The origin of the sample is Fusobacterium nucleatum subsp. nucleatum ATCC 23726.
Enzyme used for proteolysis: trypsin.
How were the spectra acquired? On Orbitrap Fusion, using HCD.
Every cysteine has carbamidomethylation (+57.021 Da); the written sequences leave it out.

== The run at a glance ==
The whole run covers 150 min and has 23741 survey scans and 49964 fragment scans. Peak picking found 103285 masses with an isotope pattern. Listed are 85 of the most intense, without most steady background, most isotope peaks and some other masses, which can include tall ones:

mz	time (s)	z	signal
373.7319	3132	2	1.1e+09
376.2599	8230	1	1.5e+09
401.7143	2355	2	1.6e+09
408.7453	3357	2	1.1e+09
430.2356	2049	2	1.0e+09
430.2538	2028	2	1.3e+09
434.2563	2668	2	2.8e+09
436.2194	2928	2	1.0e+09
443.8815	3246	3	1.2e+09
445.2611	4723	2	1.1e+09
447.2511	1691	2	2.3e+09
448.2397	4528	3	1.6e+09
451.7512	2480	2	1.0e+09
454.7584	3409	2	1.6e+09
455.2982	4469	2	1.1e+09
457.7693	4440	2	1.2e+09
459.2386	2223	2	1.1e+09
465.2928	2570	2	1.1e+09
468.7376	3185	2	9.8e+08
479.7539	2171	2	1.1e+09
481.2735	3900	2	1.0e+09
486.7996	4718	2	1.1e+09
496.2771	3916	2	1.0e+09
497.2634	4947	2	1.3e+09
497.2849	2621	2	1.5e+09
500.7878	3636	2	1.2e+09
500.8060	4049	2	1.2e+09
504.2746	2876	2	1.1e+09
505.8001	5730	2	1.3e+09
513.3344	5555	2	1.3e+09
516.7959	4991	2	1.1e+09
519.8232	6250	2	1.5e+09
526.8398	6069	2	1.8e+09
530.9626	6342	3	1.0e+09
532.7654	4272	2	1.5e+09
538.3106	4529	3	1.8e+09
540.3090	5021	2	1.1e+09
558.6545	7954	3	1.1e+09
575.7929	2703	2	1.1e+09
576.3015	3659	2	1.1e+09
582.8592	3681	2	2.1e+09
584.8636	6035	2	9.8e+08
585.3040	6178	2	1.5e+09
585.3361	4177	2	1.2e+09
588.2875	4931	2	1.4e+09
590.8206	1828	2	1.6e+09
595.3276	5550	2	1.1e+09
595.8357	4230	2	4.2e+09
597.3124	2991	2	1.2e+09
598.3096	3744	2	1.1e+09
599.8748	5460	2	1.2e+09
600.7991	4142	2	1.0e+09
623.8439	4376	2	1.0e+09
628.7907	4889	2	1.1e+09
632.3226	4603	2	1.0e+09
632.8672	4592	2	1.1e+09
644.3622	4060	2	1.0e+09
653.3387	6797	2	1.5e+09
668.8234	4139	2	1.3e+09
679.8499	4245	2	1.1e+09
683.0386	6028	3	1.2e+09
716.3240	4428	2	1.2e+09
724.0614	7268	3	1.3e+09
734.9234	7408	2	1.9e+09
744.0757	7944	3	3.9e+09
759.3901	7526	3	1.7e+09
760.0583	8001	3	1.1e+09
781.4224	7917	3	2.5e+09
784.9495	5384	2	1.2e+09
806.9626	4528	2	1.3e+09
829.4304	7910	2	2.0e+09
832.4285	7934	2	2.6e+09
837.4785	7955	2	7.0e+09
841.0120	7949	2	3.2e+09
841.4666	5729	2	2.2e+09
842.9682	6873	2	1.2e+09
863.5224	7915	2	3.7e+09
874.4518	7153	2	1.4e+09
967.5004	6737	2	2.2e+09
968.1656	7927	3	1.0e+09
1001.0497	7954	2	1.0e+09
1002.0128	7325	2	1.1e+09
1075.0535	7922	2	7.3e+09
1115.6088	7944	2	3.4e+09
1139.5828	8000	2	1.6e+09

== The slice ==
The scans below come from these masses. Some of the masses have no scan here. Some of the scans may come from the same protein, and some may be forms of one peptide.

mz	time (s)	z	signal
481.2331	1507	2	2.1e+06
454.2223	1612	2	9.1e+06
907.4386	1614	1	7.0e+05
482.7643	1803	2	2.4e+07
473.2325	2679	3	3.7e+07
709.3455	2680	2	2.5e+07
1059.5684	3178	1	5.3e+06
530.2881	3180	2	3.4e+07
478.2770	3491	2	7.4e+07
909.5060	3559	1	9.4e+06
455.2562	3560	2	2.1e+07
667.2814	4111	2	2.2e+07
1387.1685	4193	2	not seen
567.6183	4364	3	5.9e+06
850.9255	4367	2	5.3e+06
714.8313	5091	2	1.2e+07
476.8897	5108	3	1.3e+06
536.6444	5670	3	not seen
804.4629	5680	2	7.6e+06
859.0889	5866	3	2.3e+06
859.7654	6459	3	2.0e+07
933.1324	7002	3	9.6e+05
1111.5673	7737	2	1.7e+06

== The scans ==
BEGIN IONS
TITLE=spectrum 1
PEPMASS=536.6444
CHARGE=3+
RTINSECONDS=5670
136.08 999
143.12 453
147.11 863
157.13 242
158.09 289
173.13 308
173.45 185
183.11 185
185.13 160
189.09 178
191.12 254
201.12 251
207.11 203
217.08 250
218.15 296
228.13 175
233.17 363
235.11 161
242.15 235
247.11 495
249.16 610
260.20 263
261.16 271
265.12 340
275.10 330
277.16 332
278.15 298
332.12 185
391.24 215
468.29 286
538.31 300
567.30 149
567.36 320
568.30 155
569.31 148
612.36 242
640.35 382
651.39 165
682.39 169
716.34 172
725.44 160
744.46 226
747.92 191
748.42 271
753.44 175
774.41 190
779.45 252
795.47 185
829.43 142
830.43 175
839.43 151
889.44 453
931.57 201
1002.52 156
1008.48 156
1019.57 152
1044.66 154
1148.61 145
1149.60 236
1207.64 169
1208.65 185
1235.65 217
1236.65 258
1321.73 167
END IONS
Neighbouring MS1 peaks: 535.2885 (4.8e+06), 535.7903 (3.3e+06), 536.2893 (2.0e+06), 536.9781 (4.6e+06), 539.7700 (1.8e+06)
Rank 1: LSESFILRPYAALK, highly likely, 90%
Peak assignments:
136.08: Imm-Y
147.11: y1
173.13: a2
748.42: y13²⁺ iso1
260.20: y2
201.12: b2
931.57: y8
747.92: y13²⁺
183.11: b2-H2O
1044.66: y9

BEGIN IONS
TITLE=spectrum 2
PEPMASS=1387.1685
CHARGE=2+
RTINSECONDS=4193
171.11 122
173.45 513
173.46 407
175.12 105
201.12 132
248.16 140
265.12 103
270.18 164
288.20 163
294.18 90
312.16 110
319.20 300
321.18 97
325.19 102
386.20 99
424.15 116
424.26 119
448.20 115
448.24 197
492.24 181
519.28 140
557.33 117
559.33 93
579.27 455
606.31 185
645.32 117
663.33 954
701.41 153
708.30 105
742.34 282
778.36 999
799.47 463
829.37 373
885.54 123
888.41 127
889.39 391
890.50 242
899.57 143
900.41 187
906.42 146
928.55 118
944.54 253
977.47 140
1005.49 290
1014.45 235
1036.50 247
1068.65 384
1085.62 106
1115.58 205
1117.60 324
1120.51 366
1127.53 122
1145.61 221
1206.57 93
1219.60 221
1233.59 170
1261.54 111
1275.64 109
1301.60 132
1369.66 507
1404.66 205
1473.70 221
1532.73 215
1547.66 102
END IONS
Rank 1: GIVTANDGQGTNLGAGNIDVQN[Deamidated]GSAEATK, almost certain, 99%
Peak assignments:
778.36: y8
663.33: y7
1369.66: b15
889.39: y9-NH3
1120.51: y11
319.20: y3
1005.49: y10
1532.73: y16
1404.66: y14
448.24: y4
606.31: y6
1233.59: y12
270.18: b3
906.42: y9
248.16: y2
519.28: y5
201.12: int(VT)
888.41: y9-H2O
171.11: b2
424.26: b5-H2O
645.32: y7-H2O
386.20: int(VTAN)

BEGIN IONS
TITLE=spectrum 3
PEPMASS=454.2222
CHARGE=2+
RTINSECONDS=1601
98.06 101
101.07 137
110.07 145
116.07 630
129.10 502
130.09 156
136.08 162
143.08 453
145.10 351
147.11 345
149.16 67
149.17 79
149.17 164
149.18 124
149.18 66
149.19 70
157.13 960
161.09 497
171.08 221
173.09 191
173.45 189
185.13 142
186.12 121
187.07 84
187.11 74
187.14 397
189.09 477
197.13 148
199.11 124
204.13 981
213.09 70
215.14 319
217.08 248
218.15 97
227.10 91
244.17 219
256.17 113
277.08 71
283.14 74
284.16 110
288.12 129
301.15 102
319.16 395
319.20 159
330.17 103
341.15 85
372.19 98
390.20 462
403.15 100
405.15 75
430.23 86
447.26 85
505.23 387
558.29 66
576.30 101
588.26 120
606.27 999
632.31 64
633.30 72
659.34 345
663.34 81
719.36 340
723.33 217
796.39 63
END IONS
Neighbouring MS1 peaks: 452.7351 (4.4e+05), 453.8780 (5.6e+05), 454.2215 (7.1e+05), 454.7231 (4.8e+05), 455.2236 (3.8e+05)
Rank 1: STITDADGK, almost certain, 99%
Peak assignments:
606.27: y6
204.13: y2
129.10: y1-H2O
161.09: a2
189.09: b2
390.20: y4
187.14: int(TI-CO)
319.16: y3
505.23: y5
147.11: y1
719.36: y7
215.14: int(TI)
217.08: int(TD)
171.08: b2-H2O
130.09: y1-NH3
197.13: int(TI-H2O)
288.12: int(TDA)
186.12: y2-H2O
588.26: y6-H2O
284.16: b3-H2O
330.17: int(ITD)
301.15: y3-H2O
403.15: int(TDAD)
372.19: y4-H2O
187.07: int(DA)
187.11: y2-NH3

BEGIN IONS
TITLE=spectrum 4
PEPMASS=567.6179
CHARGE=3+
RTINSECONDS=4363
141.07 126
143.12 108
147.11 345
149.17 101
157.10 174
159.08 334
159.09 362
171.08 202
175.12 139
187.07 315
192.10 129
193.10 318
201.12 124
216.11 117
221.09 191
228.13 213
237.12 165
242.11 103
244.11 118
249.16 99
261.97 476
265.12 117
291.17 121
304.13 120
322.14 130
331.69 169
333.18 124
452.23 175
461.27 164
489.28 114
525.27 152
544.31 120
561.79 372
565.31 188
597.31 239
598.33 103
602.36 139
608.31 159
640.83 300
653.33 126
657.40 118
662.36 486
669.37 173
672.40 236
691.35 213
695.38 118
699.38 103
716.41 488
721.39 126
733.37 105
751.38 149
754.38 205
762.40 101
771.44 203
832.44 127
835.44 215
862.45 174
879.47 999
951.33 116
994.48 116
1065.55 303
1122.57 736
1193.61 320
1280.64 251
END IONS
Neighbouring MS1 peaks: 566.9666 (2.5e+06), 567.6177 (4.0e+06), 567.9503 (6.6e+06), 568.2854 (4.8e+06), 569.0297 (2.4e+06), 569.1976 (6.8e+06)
Rank 1: VGYTSAGWYNLRGEK, almost certain, 99%
Peak assignments:
879.47: y7
1122.57: y9
716.41: y6
561.79: y9²⁺
159.09: Imm-W
147.11: y1
159.08: int(SA)
1193.61: y10
193.10: int(GY-CO)
187.07: int(GE)
1065.55: y8
640.83: y11²⁺
1280.64: y11
597.31: y10²⁺
228.13: int(NL)
691.35: y12²⁺
221.09: int(GY)
157.10: b2
862.45: y7-NH3
237.12: int(YT-CO)
602.36: y5
322.14: int(GYT)
141.07: int(SA-H2O)
333.18: y3
304.13: int(GYT-H2O)
244.11: int(GW)
216.11: int(GW-CO)
265.12: int(YT)
489.28: y4
699.38: y6-NH3

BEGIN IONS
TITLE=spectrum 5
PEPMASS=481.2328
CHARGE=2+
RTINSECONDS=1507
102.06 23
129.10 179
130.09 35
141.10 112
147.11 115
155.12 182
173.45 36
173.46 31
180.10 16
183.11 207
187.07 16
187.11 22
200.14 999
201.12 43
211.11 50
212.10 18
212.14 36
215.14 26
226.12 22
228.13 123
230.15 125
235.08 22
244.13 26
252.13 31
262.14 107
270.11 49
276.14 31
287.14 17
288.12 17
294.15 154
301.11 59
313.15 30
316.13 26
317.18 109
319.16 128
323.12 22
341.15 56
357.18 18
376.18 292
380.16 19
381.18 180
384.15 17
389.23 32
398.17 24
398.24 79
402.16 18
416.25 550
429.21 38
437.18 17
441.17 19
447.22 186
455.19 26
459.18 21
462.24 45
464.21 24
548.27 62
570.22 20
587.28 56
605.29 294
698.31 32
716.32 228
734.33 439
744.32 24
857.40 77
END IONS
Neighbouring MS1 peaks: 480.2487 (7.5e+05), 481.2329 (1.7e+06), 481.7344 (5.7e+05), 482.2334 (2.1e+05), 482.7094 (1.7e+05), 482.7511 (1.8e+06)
Rank 1: NIEGTAGGDK, almost certain, 99%
Peak assignments:
200.14: a2
734.33: y8
605.29: y7
376.18: y4
716.32: y8-H2O
447.22: y5
129.10: y1-H2O
319.16: y3
228.13: b2
147.11: y1
262.14: y2
548.27: y6
301.11: int(AGGD)
587.28: y7-H2O
211.11: b2-NH3
270.11: int(EGT-H2O)
429.21: y5-H2O
130.09: y1-NH3
244.13: y2-H2O
102.06: Imm-E
357.18: b3
288.12: int(EGT)
287.14: int(GTAG)
187.07: int(EG)

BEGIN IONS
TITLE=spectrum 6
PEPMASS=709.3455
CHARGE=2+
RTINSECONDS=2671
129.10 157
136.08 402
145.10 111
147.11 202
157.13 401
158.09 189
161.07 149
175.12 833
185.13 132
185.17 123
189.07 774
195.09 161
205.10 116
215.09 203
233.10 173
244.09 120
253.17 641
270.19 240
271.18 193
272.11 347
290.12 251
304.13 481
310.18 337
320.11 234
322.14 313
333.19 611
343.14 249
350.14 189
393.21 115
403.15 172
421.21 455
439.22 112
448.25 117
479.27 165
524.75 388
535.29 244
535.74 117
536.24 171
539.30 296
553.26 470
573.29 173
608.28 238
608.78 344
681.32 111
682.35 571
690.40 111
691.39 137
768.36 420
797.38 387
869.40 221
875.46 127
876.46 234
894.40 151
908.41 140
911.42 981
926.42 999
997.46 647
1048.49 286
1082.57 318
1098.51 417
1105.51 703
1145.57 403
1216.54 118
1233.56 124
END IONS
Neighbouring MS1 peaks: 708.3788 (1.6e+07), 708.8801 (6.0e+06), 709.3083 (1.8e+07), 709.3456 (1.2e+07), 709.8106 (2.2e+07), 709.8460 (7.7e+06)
Rank 1: ALQGHNDFSSVSR, almost certain, 99%
Peak assignments:
911.42: y8
175.12: y1
1105.51: y10
682.35: y6
304.13: int(FSS-H2O)
553.26: y10²⁺
421.21: int(FSSV)
157.13: a2
524.75: y9²⁺
797.38: y7
608.78: y11-NH3²⁺
322.14: int(FSS)
1048.49: y9
535.29: y5
608.28: y11-H2O²⁺
158.09: y1-NH3
350.14: int(DFS)
894.40: y8-NH3
185.13: b2
1233.56: y11
1216.54: y11-NH3
448.25: y4
Likely interfering peptide: MGMTAGTSQNEYK (2+, m/z 709.31): y1 147.11, b2 189.07, y2 310.18, b3 320.11, y3 439.22, y5 681.32, y6 768.36, y7 869.40, y8 926.42, y9 997.46, y10 1098.51

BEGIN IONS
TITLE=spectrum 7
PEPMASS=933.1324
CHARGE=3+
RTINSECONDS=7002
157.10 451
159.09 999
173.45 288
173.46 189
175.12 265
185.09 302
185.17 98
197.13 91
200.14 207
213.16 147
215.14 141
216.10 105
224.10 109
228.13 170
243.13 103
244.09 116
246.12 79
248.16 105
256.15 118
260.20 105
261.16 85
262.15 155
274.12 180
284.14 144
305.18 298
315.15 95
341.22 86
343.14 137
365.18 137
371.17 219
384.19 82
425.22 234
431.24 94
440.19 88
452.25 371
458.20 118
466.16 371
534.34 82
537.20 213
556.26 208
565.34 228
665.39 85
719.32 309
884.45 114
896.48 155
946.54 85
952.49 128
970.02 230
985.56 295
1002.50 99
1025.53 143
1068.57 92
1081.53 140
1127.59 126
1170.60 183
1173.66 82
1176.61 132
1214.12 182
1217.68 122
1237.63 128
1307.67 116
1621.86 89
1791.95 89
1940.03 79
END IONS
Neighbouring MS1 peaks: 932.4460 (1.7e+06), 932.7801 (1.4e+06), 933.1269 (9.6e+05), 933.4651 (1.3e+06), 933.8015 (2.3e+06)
Rank 1: no confident match

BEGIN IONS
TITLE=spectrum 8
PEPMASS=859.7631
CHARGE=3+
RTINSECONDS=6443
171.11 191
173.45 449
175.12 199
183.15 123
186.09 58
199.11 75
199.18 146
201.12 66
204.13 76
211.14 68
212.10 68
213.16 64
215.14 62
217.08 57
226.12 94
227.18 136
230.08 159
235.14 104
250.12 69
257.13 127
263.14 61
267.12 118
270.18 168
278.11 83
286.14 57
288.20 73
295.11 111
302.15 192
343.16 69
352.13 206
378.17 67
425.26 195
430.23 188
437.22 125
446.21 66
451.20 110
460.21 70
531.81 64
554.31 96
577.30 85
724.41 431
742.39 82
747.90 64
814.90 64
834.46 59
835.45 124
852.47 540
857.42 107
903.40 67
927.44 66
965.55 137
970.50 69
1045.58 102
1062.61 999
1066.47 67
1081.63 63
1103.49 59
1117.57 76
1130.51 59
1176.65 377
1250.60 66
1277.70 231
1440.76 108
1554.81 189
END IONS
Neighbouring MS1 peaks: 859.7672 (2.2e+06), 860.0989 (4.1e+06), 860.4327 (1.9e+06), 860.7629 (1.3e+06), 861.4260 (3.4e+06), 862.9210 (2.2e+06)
Rank 1: IGMYVDTSGVNYTNPIQGLEHLR, almost certain, 99%
Peak assignments:
1062.61: y9
852.47: y7
724.41: y6
1176.65: y10
1277.70: y11
352.13: int(GMY)
175.12: y1
425.26: y3
302.15: b3
171.11: b2
1554.81: y13
965.55: y8
835.45: y7-NH3
183.15: int(PI-CO)
267.12: int(MY-CO)
295.11: int(MY)
451.20: int(GMYV)
1440.76: y12
235.14: int(YV-CO)
1045.58: y9-NH3
554.31: y4
278.11: int(NY)
288.20: y2
250.12: int(NY-CO)
211.14: int(PI)
212.10: int(NP)
378.17: int(YVD)
531.81: y9²⁺
263.14: int(YV)
834.46: y7-H2O
186.09: int(QG)
217.08: int(DT)

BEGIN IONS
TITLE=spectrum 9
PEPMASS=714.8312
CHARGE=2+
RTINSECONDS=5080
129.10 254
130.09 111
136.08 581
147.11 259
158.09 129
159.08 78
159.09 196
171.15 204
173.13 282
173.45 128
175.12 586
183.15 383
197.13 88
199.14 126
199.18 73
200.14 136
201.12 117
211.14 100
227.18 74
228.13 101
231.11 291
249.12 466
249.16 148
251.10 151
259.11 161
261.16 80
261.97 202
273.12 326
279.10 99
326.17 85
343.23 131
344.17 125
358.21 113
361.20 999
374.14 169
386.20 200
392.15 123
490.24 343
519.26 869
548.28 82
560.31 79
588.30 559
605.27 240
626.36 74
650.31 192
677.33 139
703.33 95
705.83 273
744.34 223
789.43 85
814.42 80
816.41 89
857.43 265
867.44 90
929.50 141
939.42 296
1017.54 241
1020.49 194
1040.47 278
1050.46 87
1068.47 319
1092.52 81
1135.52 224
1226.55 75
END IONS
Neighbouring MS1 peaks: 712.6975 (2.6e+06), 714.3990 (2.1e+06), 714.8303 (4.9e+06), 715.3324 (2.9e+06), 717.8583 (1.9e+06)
Rank 1: EFDYLRDEWR, almost certain, 99%
Peak assignments:
361.20: y2
519.26: y7²⁺
175.12: y1
136.08: Imm-Y
249.12: a2
490.24: y3
1068.47: b8
939.42: b7
1040.47: a8
705.83: p-H2O²⁺
857.43: y6-NH3
605.27: y4
1135.52: y8-NH3
744.34: y5-NH3
159.09: Imm-W
1020.49: y7-NH3
650.31: y9²⁺
374.14: b3-H2O
259.11: b2-H2O
251.10: int(DY-CO)
158.09: y1-NH3
344.17: y2-NH3
392.15: b3
279.10: int(DY)
1050.46: b8-H2O
548.28: int(DYLR)

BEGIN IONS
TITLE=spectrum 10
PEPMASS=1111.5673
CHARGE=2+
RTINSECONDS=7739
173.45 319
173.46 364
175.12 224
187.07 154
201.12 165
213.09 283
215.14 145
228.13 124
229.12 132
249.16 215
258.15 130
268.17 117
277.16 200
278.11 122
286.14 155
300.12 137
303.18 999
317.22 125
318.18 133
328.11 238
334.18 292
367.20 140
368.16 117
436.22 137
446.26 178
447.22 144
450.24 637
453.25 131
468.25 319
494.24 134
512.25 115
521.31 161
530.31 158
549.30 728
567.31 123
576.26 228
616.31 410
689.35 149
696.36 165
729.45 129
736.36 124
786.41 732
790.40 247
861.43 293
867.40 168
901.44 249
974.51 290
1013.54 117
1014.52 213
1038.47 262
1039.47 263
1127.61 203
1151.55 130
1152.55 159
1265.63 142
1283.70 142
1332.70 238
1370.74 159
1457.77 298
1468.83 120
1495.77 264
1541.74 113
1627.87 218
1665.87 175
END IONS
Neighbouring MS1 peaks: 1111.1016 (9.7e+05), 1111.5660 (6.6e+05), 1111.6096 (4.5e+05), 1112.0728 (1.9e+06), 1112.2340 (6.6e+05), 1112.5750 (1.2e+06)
Rank 1: AGNNSIGIYGSTILATIENDAK, highly likely, 90%
Peak assignments:
861.43: y8
974.51: y9
1495.77: y14
790.40: y7
1332.70: y13
576.26: y5
1665.87: y16
201.12: y2-NH3
689.35: y6
447.22: y4

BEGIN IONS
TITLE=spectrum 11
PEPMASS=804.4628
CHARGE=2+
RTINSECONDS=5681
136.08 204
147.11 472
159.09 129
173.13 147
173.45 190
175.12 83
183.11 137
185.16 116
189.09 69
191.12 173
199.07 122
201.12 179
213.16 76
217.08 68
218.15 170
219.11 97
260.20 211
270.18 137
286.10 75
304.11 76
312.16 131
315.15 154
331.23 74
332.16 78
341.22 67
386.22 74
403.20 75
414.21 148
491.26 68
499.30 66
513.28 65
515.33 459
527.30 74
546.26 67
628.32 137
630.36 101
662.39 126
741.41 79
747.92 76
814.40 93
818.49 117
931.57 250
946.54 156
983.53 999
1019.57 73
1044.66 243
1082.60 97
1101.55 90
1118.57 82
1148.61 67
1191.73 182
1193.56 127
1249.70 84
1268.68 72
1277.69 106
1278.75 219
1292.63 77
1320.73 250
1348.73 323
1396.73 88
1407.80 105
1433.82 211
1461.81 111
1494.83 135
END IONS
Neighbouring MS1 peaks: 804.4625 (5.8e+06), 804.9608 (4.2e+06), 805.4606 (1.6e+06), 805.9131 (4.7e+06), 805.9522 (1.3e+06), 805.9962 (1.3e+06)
Same neutral mass as scan 1, at another charge and at about the same time. Shared peaks include scan 1's b2, y1, y2, y8, y9 and y13²⁺.
Rank 1: LSESFILRPYAALK, almost certain, 99%
Peak assignments:
147.11: y1
1348.73: b12
931.57: y8
1320.73: a12
1044.66: y9
1278.75: y11
260.20: y2
1433.82: a13
136.08: Imm-Y
1191.73: y10
201.12: b2
946.54: b8
173.13: a2
183.11: b2-H2O
1494.83: y13
312.16: b3-H2O
662.39: y6
199.07: int(SE-H2O)
818.49: y7
1461.81: b13
1277.69: b11
1407.80: y12
1249.70: a11
332.16: int(PYA)
747.92: y13²⁺
304.11: int(SES)
286.10: int(SES-H2O)
403.20: int(PYAA)
331.23: y3
189.09: int(SE-CO)
217.08: int(SE)
546.26: b5-H2O
Likely interfering peptide: AFDGVDYVIHAAAMK (2+, m/z 804.40): b2 219.11, y5 491.26, y6 628.32, y7 741.41, y10 1118.57

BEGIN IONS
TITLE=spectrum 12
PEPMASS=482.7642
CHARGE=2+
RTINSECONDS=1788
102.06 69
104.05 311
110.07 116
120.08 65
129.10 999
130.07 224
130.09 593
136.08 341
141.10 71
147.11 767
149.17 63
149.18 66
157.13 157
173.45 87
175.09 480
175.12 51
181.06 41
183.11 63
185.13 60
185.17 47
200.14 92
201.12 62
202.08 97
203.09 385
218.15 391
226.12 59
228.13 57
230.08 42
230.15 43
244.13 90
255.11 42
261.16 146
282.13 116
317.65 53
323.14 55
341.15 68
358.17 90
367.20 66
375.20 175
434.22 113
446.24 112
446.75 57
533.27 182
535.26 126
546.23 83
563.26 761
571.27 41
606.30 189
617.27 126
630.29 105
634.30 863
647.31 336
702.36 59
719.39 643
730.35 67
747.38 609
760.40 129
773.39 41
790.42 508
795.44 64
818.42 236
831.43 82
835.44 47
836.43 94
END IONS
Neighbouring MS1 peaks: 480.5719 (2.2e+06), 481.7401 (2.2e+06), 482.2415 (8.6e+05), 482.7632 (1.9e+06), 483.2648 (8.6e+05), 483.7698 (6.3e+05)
Rank 1: RYNEALAK, almost certain, 99%
Peak assignments:
129.10: y1-H2O
634.30: b5
147.11: y1
563.26: b4
719.39: a6
747.38: b6
130.09: y1-NH3
790.42: a7
218.15: y2
136.08: Imm-Y
818.42: b7
606.30: a5
157.13: int(AL-CO)
617.27: b5-NH3
535.26: a4
282.13: b4²⁺
434.22: b3
200.14: y2-H2O
546.23: b4-NH3
102.06: Imm-E
730.35: b6-NH3
201.12: y2-NH3
185.13: int(AL)
317.65: b5²⁺

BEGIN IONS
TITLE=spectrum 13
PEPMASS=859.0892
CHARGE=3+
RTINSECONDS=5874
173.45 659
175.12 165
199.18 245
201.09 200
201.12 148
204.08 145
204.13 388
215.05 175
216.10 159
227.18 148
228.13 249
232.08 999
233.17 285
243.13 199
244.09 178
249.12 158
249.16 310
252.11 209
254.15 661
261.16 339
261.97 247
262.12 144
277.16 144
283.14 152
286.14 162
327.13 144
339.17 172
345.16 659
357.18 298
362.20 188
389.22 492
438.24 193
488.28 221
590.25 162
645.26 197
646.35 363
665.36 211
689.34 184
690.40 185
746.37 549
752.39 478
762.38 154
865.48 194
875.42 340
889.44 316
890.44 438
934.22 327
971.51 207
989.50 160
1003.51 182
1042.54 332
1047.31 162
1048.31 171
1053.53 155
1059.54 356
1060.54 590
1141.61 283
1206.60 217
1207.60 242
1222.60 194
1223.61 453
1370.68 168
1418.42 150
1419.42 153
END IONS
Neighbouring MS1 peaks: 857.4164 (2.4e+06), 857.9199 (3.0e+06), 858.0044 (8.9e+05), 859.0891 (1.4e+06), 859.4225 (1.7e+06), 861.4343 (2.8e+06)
Rank 1: EAVGVYYVGN[Deamidated]GGTVNNNLSSFNIGK picked at isotope +1, highly likely, 85%
Peak assignments:
752.39: y7
204.13: y2
357.18: b4
1207.60: y11
665.36: y6
201.09: b2
865.48: y8
438.24: b5-H2O
339.17: b4-H2O

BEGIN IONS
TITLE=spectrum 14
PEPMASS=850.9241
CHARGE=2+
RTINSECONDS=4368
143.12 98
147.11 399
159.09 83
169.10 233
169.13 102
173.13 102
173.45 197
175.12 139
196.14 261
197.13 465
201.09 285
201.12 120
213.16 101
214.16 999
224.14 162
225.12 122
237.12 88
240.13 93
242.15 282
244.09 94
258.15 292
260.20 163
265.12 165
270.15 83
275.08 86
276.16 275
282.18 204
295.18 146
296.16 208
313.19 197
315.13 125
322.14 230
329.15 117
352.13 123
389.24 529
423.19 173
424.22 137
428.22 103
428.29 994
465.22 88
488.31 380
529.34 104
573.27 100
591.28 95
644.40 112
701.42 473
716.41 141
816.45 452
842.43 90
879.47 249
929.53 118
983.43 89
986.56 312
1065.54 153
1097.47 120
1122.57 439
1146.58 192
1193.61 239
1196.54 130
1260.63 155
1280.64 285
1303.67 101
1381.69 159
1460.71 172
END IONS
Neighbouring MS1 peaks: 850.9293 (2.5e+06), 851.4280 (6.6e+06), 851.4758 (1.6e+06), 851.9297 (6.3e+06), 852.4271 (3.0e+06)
Same neutral mass as scan 4, at another charge and at about the same time. Recurring here: that scan's y1, y6, y7, y8, y9, y10 and y11.
Rank 1: VGYTSAGWYNLRGEK, almost certain, 99%
Peak assignments:
1122.57: y9
147.11: y1
258.15: y2-H2O
1280.64: y11
276.16: y2
879.47: y7
1193.61: y10
322.14: int(GYT)
423.19: int(YTSA)
1381.69: y12
1065.54: y8
716.41: y6
159.09: Imm-W

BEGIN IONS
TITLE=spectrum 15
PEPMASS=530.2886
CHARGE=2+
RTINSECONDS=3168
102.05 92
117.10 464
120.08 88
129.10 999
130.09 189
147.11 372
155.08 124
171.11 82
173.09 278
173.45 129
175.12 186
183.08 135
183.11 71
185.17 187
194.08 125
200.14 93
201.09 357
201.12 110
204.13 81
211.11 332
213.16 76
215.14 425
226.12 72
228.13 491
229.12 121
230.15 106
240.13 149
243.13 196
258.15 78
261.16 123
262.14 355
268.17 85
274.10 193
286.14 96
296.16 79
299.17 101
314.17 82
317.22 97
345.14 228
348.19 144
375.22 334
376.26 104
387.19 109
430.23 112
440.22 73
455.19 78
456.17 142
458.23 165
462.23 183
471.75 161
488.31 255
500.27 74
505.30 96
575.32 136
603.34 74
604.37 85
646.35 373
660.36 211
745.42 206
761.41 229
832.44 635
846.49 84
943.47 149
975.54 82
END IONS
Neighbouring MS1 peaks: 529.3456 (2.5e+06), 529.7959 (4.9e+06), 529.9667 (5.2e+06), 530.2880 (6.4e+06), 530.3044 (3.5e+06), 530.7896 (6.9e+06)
Rank 1: VQATGDILDK, almost certain, 99%
Peak assignments:
129.10: y1-H2O
832.44: y8
228.13: b2
147.11: y1
262.14: y2
375.22: y3
211.11: b2-NH3
488.31: y4
761.41: y7
345.14: int(ATGD)
660.36: y6
274.10: int(TGD)
130.09: y1-NH3
471.75: y9-H2O²⁺
943.47: y9-NH3
387.19: int(TGDI)
299.17: b3
286.14: int(GDI)
200.14: a2
603.34: y5
440.22: b5-NH3
Likely interfering peptide: EAIVALNSNK (2+, m/z 529.80): b2 201.09, y2 261.16, b3 314.17, y3 348.19, y4 462.23, y5 575.32, y6 646.35, y7 745.42

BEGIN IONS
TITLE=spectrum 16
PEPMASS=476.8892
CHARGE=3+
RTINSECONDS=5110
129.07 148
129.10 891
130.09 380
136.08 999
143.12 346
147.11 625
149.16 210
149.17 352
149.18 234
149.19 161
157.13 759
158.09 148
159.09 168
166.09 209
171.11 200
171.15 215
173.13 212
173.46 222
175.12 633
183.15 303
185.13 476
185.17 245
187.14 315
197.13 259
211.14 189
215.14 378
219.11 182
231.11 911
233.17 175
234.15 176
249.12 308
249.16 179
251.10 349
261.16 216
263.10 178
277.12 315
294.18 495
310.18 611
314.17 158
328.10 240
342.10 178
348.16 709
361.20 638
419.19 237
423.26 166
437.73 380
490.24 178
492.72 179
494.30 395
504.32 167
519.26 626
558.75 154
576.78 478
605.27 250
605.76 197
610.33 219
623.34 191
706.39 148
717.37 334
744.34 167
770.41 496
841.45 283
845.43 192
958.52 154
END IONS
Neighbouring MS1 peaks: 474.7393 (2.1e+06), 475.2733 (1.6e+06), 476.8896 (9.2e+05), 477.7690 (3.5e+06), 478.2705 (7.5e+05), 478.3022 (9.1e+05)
The same neutral mass as scan 9, at another charge and at about the same time. Shared peaks include scan 9's y1, y2, y3, y4 and y7²⁺.
Rank 1: EFDYLRDEWR, almost certain, 99%
Peak assignments:
136.08: Imm-Y
361.20: y2
175.12: y1
519.26: y7²⁺
576.78: y8²⁺
437.73: y6²⁺
277.12: b2
249.12: a2
605.27: y4
490.24: y3
159.09: Imm-W
744.34: y5-NH3
158.09: y1-NH3
Likely interfering peptide: LAFEALYK (2+, m/z 477.77): y1 147.11, b2 185.13, y2 310.18, y3 423.26, y4 494.30, y5 623.34, y6 770.41, y7 841.45

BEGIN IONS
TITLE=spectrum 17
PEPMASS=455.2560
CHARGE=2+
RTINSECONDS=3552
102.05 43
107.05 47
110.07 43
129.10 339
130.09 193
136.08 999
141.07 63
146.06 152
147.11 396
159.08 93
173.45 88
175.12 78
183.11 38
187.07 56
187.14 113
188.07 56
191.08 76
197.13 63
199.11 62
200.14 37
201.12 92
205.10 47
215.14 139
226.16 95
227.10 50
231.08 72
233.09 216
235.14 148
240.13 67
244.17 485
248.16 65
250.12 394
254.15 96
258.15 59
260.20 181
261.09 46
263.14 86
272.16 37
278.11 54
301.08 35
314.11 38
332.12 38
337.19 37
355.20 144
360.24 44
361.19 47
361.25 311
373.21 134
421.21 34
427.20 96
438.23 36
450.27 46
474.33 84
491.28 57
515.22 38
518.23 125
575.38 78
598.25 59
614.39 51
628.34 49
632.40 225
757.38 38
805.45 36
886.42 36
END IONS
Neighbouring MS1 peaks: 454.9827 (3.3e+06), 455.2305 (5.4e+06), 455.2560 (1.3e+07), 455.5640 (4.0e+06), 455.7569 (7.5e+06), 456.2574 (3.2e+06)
Rank 1: NYGTITLK, almost certain, 99%
Peak assignments:
136.08: Imm-Y
147.11: y1
250.12: a2
129.10: y1-H2O
361.25: y3
632.40: y6
130.09: y1-NH3
260.20: y2
215.14: int(TI)
373.21: int(GTIT)
187.14: int(TI-CO)
254.15: int(GTI-H2O)
159.08: int(GT)
474.33: y4
575.38: y5
197.13: int(TI-H2O)
141.07: int(GT-H2O)
278.11: b2
614.39: y6-H2O
261.09: b2-NH3
272.16: int(GTI)

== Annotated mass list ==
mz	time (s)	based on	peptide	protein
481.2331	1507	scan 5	NIEGTAGGDK	Autotransporter beta-domain protein (D5RD74)
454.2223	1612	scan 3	STITDADGK	Autotransporter beta-domain protein (D5RD74)
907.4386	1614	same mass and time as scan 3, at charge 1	STITDADGK	Autotransporter beta-domain protein (D5RD74)
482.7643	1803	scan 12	RYNEALAK	Autotransporter beta-domain protein (D5RD74)
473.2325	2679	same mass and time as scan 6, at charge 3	ALQGHNDFSSVSR	Autotransporter beta-domain protein (D5RD74)
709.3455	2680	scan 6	ALQGHNDFSSVSR	Autotransporter beta-domain protein (D5RD74)
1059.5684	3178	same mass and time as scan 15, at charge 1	VQATGDILDK	Autotransporter beta-domain protein (D5RD74)
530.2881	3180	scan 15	VQATGDILDK	Autotransporter beta-domain protein (D5RD74)
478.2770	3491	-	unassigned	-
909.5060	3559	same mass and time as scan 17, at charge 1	NYGTITLK	Autotransporter beta-domain protein (D5RD74)
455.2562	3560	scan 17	NYGTITLK	Autotransporter beta-domain protein (D5RD74)
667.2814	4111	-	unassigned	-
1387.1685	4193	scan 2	GIVTANDGQGTNLGAGNIDVQN[Deamidated]GSAEATK	Autotransporter beta-domain protein (D5RD74)
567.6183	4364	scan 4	VGYTSAGWYNLRGEK	Autotransporter beta-domain protein (D5RD74)
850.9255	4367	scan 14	VGYTSAGWYNLRGEK	Autotransporter beta-domain protein (D5RD74)
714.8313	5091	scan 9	EFDYLRDEWR	Autotransporter beta-domain protein (D5RD74)
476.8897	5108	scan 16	EFDYLRDEWR	Autotransporter beta-domain protein (D5RD74)
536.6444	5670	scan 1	LSESFILRPYAALK	Autotransporter beta-domain protein (D5RD74)
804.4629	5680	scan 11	LSESFILRPYAALK	Autotransporter beta-domain protein (D5RD74)
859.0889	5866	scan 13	EAVGVYYVGN[Deamidated]GGTVNNNLSSFNIGK picked at isotope +1	Autotransporter beta-domain protein (D5RD74)
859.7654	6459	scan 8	IGMYVDTSGVNYTNPIQGLEHLR	Autotransporter beta-domain protein (D5RD74)
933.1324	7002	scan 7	unassigned	-
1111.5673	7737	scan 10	AGNNSIGIYGSTILATIENDAK	Autotransporter beta-domain protein (D5RD74)

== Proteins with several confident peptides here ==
- Scans 1, 2, 3, 4, 5, 6, 8, 9, 10, 11, 12, 13, 14, 15, 16 and 17: 13 peptides of Autotransporter beta-domain protein (HMPREF0397_1159, D5RD74). These scans cover residues 1456-1477, 1513-1537, 1750-1757, 1763-1801, 1818-1826, 1855-1890, 1921-1928, 2033-2052, 2193-2206 and 2277-2291 of its 2336 residues.